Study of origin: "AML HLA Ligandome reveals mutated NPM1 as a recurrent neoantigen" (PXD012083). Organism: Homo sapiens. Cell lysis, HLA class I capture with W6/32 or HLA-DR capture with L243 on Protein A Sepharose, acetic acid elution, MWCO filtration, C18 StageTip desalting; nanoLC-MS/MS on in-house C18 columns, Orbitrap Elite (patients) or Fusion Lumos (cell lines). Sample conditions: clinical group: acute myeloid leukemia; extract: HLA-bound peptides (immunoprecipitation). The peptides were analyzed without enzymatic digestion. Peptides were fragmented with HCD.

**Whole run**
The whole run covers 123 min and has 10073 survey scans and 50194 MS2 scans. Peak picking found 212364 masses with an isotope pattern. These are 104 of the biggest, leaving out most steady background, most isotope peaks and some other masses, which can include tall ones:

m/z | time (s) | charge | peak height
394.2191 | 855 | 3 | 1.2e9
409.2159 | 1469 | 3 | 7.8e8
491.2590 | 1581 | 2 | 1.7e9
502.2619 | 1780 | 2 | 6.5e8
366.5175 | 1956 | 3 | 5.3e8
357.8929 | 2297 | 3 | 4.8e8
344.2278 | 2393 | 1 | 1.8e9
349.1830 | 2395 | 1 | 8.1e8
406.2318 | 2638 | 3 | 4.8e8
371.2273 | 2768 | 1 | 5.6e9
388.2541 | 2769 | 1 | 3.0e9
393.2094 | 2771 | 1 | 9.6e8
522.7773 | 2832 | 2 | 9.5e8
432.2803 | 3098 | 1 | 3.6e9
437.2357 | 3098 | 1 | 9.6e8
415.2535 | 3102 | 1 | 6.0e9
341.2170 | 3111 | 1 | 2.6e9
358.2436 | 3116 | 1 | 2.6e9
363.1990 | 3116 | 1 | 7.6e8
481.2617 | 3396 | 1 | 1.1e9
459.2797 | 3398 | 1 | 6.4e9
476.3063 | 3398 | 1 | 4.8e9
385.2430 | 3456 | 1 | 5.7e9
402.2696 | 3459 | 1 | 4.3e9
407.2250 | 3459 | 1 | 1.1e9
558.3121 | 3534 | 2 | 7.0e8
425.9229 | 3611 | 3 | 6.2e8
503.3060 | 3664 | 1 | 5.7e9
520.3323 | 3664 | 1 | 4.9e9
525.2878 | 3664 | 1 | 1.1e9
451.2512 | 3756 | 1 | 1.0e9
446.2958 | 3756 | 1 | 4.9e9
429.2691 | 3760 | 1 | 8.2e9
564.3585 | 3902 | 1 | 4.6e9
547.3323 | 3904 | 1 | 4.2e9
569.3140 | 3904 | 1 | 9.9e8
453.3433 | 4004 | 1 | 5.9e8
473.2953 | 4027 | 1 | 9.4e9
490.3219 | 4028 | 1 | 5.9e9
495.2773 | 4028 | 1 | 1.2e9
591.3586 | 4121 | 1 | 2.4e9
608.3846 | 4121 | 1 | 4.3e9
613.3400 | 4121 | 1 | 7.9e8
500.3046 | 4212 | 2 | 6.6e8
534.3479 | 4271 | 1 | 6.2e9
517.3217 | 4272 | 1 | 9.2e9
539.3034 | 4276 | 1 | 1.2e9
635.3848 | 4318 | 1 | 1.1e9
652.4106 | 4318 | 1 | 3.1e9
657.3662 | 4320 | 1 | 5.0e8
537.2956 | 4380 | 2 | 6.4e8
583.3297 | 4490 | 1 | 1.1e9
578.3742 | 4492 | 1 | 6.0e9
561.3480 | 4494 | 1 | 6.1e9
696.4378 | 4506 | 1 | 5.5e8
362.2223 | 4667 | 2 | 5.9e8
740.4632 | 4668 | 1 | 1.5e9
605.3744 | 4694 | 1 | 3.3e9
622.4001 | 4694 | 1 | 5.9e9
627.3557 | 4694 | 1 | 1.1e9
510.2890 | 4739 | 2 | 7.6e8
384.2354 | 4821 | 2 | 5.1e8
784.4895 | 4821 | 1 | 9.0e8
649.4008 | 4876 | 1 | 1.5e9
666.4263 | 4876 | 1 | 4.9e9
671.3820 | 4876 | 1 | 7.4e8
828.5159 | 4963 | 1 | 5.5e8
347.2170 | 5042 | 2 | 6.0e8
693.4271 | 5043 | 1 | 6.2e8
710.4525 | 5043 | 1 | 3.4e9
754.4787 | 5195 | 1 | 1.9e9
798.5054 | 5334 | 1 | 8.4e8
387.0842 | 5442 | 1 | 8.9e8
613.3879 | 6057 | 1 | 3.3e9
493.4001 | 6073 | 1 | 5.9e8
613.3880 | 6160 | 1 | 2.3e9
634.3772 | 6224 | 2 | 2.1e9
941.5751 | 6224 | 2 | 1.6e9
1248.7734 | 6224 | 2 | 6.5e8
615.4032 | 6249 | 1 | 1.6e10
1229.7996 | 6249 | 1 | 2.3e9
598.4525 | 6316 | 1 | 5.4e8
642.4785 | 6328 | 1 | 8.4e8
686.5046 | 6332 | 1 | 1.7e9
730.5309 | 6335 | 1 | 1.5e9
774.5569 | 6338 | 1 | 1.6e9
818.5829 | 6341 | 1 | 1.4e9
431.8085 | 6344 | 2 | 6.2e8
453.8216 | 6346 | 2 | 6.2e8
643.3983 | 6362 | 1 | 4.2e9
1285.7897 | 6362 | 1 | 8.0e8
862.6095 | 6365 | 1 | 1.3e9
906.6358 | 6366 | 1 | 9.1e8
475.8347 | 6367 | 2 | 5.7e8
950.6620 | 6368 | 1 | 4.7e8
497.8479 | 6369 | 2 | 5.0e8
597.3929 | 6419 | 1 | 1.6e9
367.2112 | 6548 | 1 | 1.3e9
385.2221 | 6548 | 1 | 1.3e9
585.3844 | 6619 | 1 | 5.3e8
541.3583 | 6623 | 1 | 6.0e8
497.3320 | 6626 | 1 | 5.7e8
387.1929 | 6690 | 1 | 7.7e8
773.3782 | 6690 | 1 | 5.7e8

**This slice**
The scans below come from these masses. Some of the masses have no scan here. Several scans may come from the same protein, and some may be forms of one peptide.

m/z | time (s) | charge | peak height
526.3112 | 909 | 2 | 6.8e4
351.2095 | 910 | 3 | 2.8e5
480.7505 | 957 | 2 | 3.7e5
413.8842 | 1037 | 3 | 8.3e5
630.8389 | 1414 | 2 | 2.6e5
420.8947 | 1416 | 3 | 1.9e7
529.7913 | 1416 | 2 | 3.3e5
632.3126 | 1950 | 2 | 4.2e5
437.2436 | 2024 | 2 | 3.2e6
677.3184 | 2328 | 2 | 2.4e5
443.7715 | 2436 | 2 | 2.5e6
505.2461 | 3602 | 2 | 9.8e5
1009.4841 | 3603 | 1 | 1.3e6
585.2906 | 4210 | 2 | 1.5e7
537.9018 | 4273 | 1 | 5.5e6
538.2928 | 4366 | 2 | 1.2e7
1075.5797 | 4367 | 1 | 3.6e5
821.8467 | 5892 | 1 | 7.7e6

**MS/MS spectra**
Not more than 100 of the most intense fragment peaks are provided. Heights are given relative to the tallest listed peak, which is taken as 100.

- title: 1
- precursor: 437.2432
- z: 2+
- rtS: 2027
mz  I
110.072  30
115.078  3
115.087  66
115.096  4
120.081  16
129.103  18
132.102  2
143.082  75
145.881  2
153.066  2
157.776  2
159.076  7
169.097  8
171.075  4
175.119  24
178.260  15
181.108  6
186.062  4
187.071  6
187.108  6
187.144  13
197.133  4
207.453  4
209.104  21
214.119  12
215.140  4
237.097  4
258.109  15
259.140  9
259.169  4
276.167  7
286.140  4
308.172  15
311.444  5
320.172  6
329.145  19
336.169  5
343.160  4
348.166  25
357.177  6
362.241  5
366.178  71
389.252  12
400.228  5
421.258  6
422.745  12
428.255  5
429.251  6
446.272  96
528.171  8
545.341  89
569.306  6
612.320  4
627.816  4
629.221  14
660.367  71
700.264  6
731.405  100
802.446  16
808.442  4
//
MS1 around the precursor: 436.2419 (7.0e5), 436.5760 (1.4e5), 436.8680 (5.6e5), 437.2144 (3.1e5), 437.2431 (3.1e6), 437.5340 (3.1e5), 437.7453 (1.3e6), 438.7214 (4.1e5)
Top candidate: AAADVGLTR (firm, 99%)
Marked peaks: 175.119 (y1), 276.167 (y2), 389.252 (y3), 446.272 (y4), 545.341 (y5), 660.367 (y6), 731.405 (y7), 802.446 (y8), 143.082 (b2), 214.119 (b3), 329.145 (b4), 259.140 (y2-NH3), 115.087 (a2), 159.076 (int(AD-CO)), 187.071 (int(AD)), 187.144 (int(LT-CO)), 215.140 (int(LT)), 258.109 (int(AAD)), 286.140 (int(ADV)), 343.160 (int(ADVG)), 357.177 (int(AADV))

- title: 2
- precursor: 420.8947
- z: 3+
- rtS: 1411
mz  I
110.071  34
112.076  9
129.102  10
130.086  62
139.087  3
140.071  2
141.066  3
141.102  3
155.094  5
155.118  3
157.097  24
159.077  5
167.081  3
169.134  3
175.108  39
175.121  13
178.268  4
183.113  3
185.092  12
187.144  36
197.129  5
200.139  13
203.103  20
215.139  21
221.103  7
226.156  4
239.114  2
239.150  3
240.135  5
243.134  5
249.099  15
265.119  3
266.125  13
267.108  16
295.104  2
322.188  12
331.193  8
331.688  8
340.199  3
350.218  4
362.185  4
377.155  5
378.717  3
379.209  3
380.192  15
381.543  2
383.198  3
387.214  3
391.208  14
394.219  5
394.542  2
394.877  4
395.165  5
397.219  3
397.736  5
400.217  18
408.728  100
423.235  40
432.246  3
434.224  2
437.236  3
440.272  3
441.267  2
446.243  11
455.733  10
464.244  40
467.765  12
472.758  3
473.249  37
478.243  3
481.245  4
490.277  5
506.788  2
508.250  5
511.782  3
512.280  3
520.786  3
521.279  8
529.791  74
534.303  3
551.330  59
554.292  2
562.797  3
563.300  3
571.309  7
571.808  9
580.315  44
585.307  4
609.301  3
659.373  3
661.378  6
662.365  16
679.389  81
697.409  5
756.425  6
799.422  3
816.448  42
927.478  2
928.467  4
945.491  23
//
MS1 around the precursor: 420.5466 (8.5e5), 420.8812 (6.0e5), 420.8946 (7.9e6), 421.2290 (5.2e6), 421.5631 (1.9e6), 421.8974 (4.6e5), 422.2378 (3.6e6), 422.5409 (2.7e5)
Top candidate: TTLEHQKTFR (firm, 99%)
Marked peaks: 175.121 (y1), 322.188 (y2), 423.235 (y3), 551.330 (y4), 679.389 (y5), 340.199 (y5^2+), 816.448 (y6), 408.728 (y6^2+), 945.491 (y7), 473.249 (y7^2+), 529.791 (y8^2+), 580.315 (y9^2+), 387.214 (y9^3+), 203.103 (b2), 534.303 (y4-NH3), 661.378 (y5-H2O), 662.365 (y5-NH3), 331.193 (y5-H2O^2+), 331.688 (y5-NH3^2+), 799.422 (y6-NH3), 400.217 (y6-NH3^2+), 927.478 (y7-H2O), 928.467 (y7-NH3), 464.244 (y7-H2O^2+), 520.786 (y8-H2O^2+), 521.279 (y8-NH3^2+), 571.309 (y9-H2O^2+), 185.092 (b2-H2O), 175.108 (a2), 187.144 (int(TL-CO)), 197.129 (int(TL-H2O)), 215.139 (int(TL)), 239.114 (int(EH-CO)), 243.134 (int(LE)), 249.099 (int(EH-H2O)), 266.125 (int(HQ)), 267.108 (int(EH)), 362.185 (int(LEH-H2O)), 377.155 (int(EHQ-H2O)), 380.192 (int(LEH)), 394.219 (int(HQK)), 395.165 (int(EHQ)), 481.245 (int(TLEH)), 508.250 (int(LEHQ)), 110.071 (imm. H), 571.808 (y9-H2O^2+ 13C)

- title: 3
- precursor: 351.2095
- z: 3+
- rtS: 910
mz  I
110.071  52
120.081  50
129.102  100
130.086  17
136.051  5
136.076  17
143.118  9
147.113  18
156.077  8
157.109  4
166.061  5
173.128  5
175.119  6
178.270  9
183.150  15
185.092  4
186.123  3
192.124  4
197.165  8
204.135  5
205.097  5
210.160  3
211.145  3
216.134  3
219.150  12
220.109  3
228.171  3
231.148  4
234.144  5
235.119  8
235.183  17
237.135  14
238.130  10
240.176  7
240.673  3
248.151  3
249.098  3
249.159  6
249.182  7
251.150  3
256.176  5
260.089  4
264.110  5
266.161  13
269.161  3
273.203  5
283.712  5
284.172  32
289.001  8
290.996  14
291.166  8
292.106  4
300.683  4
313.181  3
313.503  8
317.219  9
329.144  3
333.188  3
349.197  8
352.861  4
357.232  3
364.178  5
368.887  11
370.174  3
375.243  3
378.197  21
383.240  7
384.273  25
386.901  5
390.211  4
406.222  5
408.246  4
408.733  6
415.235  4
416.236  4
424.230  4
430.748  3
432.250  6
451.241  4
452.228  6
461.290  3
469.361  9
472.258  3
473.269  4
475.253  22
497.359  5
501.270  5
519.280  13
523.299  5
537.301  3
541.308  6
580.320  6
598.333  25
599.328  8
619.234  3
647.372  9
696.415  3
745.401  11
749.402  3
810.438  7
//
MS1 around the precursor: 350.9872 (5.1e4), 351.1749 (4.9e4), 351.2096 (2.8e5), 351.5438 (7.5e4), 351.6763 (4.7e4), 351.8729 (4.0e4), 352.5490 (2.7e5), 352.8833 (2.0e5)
Top candidate: KIYKSDGIK (good, 90%)
Marked peaks: 147.113 (y1), 317.219 (y3), 432.250 (y4), 519.280 (y5), 647.372 (y6), 810.438 (y7), 129.102 (y1-H2O), 130.086 (y1-NH3), 501.270 (y5-H2O), 136.076 (imm. Y)

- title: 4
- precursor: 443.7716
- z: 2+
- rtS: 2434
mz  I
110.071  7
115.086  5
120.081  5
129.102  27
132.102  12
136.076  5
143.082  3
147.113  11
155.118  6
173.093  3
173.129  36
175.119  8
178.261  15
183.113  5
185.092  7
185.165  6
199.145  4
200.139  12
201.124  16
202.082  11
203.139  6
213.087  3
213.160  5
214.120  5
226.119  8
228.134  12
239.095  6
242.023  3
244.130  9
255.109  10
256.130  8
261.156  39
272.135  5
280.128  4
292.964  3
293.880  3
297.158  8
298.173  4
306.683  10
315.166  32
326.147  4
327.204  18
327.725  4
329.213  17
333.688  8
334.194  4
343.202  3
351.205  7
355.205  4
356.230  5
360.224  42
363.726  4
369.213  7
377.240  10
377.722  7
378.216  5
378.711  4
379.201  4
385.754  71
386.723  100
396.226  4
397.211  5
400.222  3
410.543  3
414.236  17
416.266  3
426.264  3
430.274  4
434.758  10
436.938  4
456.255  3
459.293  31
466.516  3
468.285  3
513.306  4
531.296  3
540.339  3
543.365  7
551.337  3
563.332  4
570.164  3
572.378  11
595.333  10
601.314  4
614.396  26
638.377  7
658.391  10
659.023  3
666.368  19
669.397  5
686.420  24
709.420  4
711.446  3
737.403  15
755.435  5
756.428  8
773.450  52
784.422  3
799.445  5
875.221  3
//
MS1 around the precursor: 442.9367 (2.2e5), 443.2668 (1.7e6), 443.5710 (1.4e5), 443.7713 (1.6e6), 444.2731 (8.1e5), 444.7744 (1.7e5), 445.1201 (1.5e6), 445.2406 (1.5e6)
Top candidate: LSNLVVNK (firm, 99%)
Marked peaks: 147.113 (y1), 261.156 (y2), 360.224 (y3), 459.293 (y4), 572.378 (y5), 686.420 (y6), 773.450 (y7), 201.124 (b2), 315.166 (b3), 129.102 (y1-H2O), 244.130 (y2-NH3), 669.397 (y6-NH3), 755.435 (y7-H2O), 756.428 (y7-NH3), 183.113 (b2-H2O), 297.158 (b3-H2O), 173.129 (a2), 327.204 (int(NLV)), 414.236 (int(SNLV))

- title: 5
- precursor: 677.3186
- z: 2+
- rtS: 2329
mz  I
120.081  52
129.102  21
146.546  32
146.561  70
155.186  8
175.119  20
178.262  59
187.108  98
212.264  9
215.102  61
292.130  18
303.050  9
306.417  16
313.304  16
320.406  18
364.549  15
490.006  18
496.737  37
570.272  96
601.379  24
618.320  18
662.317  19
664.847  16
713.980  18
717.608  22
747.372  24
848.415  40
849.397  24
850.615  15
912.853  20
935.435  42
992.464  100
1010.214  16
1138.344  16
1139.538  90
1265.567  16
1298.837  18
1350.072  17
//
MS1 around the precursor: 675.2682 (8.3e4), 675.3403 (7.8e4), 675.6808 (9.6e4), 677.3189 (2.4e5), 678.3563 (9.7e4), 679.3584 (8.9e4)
Top candidate: DVFGSTEEGEKR (firm, 99%)
Marked peaks: 175.119 (y1), 618.320 (y5), 747.372 (y6), 848.415 (y7), 935.435 (y8), 992.464 (y9), 496.737 (y9^2+), 1139.538 (y10), 570.272 (y10^2+), 215.102 (b2), 187.108 (a2), 292.130 (int(FGS)), 120.081 (imm. F)

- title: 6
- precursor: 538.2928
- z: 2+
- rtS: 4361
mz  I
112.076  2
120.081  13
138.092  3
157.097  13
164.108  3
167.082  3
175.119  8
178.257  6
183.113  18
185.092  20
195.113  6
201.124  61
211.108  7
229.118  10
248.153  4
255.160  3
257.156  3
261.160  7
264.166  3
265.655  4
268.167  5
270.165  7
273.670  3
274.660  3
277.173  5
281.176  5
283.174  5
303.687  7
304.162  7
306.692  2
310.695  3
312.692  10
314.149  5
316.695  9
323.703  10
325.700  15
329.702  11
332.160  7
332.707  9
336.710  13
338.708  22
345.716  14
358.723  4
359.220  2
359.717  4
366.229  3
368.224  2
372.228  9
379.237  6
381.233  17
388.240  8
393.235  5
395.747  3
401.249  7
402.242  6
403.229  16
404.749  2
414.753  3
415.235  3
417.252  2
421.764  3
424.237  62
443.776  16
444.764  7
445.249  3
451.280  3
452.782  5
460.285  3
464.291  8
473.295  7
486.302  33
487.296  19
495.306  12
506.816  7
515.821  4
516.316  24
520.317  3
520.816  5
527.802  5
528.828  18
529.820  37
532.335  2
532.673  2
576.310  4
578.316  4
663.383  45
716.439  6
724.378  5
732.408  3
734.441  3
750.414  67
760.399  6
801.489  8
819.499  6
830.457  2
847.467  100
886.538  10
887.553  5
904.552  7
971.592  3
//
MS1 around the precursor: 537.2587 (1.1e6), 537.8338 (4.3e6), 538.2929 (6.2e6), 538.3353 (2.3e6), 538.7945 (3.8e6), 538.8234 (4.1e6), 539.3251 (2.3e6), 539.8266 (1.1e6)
Top candidate: EVPSFLVER (firm, 99%)
Marked peaks: 175.119 (y1), 304.162 (y2), 403.229 (y3), 516.316 (y4), 663.383 (y5), 750.414 (y6), 847.467 (y7), 424.237 (y7^2+), 229.118 (b2), 732.408 (y6-H2O), 415.235 (y7-H2O^2+), 211.108 (b2-H2O), 201.124 (a2), 157.097 (int(PS-CO)), 167.082 (int(PS-H2O)), 185.092 (int(PS)), 261.160 (int(FL)), 314.149 (int(PSF-H2O)), 332.160 (int(PSF)), 120.081 (imm. F)

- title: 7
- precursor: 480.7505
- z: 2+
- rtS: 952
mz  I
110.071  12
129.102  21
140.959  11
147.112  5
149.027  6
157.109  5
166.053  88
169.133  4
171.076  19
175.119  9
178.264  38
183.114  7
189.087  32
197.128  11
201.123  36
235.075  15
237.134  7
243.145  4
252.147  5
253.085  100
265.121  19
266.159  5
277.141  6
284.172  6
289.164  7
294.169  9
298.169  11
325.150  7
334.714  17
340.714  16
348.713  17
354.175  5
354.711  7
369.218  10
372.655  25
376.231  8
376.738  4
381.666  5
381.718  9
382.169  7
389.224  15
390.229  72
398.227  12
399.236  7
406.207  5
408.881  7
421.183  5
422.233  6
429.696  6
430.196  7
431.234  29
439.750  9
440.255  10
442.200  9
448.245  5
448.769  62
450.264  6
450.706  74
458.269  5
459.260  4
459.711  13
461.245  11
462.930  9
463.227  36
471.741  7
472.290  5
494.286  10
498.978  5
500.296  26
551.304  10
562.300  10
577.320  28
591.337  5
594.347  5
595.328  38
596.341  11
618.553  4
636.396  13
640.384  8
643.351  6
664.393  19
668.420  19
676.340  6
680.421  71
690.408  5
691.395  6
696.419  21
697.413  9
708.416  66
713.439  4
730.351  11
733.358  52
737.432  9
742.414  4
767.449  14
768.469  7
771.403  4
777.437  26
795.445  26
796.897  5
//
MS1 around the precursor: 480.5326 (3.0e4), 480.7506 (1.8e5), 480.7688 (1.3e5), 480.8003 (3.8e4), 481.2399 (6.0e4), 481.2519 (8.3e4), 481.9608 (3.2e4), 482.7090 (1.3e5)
Top candidate: HRVTTISM[Oxidation] (firm, 98%)
Marked peaks: 166.053 (y1), 253.085 (y2), 294.169 (b2), 494.286 (b4), 595.328 (b5), 298.169 (b5^2+), 708.416 (b6), 354.711 (b6^2+), 795.445 (b7), 398.227 (b7^2+), 189.087 (y2-CH4SO), 235.075 (y2-H2O), 277.141 (b2-NH3), 577.320 (b5-H2O), 289.164 (b5-H2O^2+), 690.408 (b6-H2O), 691.395 (b6-NH3), 777.437 (b7-H2O), 389.224 (b7-H2O^2+), 680.421 (a6), 767.449 (a7), 471.741 (parent-H2O^2+), 458.269 (int(RVTT)), 110.071 (imm. H)

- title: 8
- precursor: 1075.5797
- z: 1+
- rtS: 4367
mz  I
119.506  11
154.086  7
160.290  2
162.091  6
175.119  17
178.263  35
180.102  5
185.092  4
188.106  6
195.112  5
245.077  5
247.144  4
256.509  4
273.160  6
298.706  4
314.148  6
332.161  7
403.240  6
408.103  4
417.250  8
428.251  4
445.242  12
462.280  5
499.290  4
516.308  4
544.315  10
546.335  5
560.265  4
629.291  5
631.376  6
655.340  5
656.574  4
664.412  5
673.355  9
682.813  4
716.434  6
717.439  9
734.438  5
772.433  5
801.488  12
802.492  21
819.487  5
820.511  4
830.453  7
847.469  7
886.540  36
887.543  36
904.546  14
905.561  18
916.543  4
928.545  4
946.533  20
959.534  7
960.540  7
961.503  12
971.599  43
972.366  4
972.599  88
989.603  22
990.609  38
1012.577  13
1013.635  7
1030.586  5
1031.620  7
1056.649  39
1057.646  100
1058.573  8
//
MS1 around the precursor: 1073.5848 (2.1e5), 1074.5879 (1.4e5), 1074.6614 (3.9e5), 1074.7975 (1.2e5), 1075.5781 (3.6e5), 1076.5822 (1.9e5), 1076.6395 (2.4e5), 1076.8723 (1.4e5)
The same neutral mass as scan 6, at another charge and at about the same time. Recurring here: scan 6's y1, y4 and y7.
Top candidate: EVPSFLVER (good, 90%)
Marked peaks: 175.119 (y1), 516.308 (y4), 847.469 (y7), 946.533 (y8), 560.265 (b5), 673.355 (b6), 772.433 (b7), 499.290 (y4-NH3), 830.453 (y7-NH3), 655.340 (b6-H2O)

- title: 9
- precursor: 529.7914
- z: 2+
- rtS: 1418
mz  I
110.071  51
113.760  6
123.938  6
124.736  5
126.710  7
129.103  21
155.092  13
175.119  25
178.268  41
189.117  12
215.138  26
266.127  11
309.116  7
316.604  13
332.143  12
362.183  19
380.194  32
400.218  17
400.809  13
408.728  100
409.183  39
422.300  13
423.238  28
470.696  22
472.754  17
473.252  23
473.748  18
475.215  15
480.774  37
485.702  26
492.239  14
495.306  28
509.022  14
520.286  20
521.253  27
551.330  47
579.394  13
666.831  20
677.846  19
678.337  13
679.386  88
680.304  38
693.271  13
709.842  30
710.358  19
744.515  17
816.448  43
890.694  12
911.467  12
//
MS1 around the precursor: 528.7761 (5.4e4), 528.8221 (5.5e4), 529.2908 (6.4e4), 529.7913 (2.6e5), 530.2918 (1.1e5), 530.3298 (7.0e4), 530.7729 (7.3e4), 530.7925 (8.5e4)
Relative to scan 2, this peptide measures about 202.09 Da lighter. Recurring here: that scan's y1, y3, y4, y5, y6, y6^2+ and y7^2+.
Top candidate: LEHQKTFR (firm, 99%)
Marked peaks: 175.119 (y1), 423.238 (y3), 551.330 (y4), 679.386 (y5), 816.448 (y6), 408.728 (y6^2+), 473.252 (y7^2+), 380.194 (b3), 400.218 (y6-NH3^2+), 362.183 (b3-H2O), 215.138 (a2), 266.127 (int(HQ)), 110.071 (imm. H)

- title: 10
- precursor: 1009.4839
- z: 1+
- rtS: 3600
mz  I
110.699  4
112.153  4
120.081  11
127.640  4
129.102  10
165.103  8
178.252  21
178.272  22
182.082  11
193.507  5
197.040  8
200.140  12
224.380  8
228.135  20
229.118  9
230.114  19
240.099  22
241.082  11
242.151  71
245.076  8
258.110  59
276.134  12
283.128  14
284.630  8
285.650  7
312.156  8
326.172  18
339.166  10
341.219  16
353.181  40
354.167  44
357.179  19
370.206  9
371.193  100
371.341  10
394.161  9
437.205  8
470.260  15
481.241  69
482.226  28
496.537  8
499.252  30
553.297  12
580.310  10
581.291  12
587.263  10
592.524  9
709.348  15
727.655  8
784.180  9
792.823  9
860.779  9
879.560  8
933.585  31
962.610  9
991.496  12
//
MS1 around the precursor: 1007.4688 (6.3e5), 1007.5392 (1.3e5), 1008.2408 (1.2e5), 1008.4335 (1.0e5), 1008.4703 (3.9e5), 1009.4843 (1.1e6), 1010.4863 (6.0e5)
Top candidate: QELQVETY (good, 90%)
Marked peaks: 182.082 (y1), 283.128 (y2), 258.110 (b2), 371.193 (b3), 499.252 (b4), 394.161 (y3-H2O), 481.241 (b4-H2O), 482.226 (b4-NH3), 580.310 (b5-H2O), 581.291 (b5-NH3), 709.348 (b6-H2O), 230.114 (a2), 339.166 (int(QVE-H2O)), 341.219 (int(LQV)), 357.179 (int(QVE)), 470.260 (int(ELQV))

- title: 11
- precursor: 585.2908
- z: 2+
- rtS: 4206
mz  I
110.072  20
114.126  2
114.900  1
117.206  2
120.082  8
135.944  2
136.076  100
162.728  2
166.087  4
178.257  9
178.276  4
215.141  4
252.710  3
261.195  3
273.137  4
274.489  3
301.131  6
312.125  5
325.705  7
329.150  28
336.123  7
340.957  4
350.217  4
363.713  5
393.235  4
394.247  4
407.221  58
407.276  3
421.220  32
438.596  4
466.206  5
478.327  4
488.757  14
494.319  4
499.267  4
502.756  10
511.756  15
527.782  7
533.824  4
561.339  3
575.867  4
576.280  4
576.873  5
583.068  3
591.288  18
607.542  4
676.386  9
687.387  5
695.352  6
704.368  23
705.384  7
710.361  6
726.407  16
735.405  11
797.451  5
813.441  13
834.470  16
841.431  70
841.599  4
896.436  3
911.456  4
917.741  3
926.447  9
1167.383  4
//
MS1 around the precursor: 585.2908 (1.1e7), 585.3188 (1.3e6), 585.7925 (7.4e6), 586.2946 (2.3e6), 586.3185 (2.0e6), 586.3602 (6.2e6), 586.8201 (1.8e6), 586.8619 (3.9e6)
Top candidate: DGYVRIHYF (firm, 99%)
Marked peaks: 166.087 (y1), 329.150 (y2), 466.206 (y3), 735.405 (y5), 834.470 (y6), 499.267 (y7^2+), 527.782 (y8^2+), 336.123 (b3), 591.288 (b5), 704.368 (b6), 841.431 (b7), 421.220 (b7^2+), 502.756 (b8^2+), 813.441 (a7), 576.280 (parent-H2O^2+), 273.137 (int(HY-CO)), 301.131 (int(HY)), 110.072 (imm. H), 120.082 (imm. F), 136.076 (imm. Y)

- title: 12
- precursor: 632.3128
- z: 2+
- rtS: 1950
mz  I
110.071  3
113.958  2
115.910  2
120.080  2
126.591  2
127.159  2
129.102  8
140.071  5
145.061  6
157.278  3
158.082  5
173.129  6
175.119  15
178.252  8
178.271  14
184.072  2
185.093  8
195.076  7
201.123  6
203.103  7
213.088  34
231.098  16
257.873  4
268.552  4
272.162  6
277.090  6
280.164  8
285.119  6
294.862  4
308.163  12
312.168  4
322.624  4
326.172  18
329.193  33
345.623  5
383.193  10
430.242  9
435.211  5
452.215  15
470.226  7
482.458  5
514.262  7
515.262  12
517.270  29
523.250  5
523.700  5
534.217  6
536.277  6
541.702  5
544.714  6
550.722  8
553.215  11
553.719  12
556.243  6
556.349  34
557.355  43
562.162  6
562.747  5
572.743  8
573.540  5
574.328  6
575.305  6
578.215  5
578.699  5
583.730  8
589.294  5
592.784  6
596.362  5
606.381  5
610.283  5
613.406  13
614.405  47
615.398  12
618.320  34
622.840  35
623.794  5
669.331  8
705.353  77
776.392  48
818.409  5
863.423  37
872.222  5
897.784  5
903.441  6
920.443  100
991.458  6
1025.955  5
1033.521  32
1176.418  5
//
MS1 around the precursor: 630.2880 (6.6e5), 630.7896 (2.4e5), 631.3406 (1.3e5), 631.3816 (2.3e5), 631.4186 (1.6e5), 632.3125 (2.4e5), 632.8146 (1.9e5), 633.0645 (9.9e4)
Top candidate: ETLGSASTSTPGR (firm, 99%)
Marked peaks: 175.119 (y1), 329.193 (y3), 430.242 (y4), 517.270 (y5), 618.320 (y6), 705.353 (y7), 776.392 (y8), 863.423 (y9), 920.443 (y10), 1033.521 (y11), 231.098 (b2), 312.168 (y3-NH3), 452.215 (y10-NH3^2+), 213.088 (b2-H2O), 326.172 (b3-H2O), 383.193 (b4-H2O), 470.226 (b5-H2O), 203.103 (a2), 623.794 (parent-NH3^2+), 145.061 (int(GS)), 272.162 (int(TLG))

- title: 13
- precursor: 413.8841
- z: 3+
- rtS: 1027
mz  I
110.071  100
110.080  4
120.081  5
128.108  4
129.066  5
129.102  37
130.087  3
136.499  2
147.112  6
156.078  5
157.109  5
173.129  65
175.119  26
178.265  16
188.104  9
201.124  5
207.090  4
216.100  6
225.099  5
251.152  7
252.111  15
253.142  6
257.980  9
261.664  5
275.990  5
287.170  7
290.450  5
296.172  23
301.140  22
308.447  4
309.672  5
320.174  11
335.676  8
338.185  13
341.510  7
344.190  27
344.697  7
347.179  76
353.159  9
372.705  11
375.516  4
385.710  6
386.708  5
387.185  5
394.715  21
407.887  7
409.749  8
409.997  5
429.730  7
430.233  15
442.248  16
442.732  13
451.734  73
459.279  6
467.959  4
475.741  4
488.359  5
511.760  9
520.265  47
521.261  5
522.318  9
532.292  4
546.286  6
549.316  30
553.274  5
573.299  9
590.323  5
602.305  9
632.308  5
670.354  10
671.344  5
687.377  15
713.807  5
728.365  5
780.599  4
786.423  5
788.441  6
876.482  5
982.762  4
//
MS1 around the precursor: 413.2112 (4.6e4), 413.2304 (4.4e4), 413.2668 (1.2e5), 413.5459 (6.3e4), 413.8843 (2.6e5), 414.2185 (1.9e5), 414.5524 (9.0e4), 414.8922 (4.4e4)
Top candidate: SLHNTPMGARR (firm, 99%)
Marked peaks: 175.119 (y1), 459.279 (y4), 590.323 (y5), 687.377 (y6), 344.190 (y6^2+), 394.715 (y7^2+), 451.734 (y8^2+), 520.265 (y9^2+), 347.179 (y9^3+), 201.124 (b2), 338.185 (b3), 553.274 (b5), 157.109 (y1-H2O), 442.248 (y4-NH3), 573.299 (y5-NH3), 670.354 (y6-NH3), 335.676 (y6-NH3^2+), 385.710 (y7-H2O^2+), 442.732 (y8-H2O^2+), 320.174 (b3-H2O), 632.308 (b6-H2O), 173.129 (a2), 407.887 (parent-H2O^3+), 129.066 (int(GA)), 188.104 (int(NT-CO)), 216.100 (int(NT)), 251.152 (int(LH)), 252.111 (int(HN)), 353.159 (int(HNT)), 110.071 (imm. H)

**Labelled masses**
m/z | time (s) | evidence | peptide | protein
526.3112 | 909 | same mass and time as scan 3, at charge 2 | KIYKSDGIK | SLC25A5
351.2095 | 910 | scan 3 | KIYKSDGIK | SLC25A5
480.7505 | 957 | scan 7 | HRVTTISM[Oxidation] | VIRMA
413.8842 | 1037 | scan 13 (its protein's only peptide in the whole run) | SLHNTPMGARR | ABT1 (rests on one peptide)
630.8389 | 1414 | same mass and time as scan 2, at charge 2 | TTLEHQKTFR | EIF3I
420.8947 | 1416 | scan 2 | TTLEHQKTFR | EIF3I
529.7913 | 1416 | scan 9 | LEHQKTFR | EIF3I
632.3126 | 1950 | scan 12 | ETLGSASTSTPGR | CDCA5
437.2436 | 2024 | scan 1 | AAADVGLTR | CHTF18
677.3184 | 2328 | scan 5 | DVFGSTEEGEKR | PSMD12
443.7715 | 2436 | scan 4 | LSNLVVNK | PSMD12
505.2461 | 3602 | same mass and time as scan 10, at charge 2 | QELQVETY | PSMD12
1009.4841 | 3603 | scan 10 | QELQVETY | PSMD12
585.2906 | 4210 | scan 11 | DGYVRIHYF | EIF3I
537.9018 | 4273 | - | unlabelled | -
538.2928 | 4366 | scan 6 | EVPSFLVER | MKS1
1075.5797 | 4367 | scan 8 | EVPSFLVER | MKS1
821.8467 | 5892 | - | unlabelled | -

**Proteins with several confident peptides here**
- Scans 2, 9 and 11: 3 peptides of Eukaryotic translation initiation factor 3 subunit I (EIF3I, Q13347). These scans cover residues 218-227 and 306-314 of its 325 residues.
- Scans 4, 5 and 10: 3 peptides of 26S proteasome non-ATPase regulatory subunit 12 (PSMD12, O00232). These scans cover residues 167-174, 339-350 and 393-400 of its 456 residues.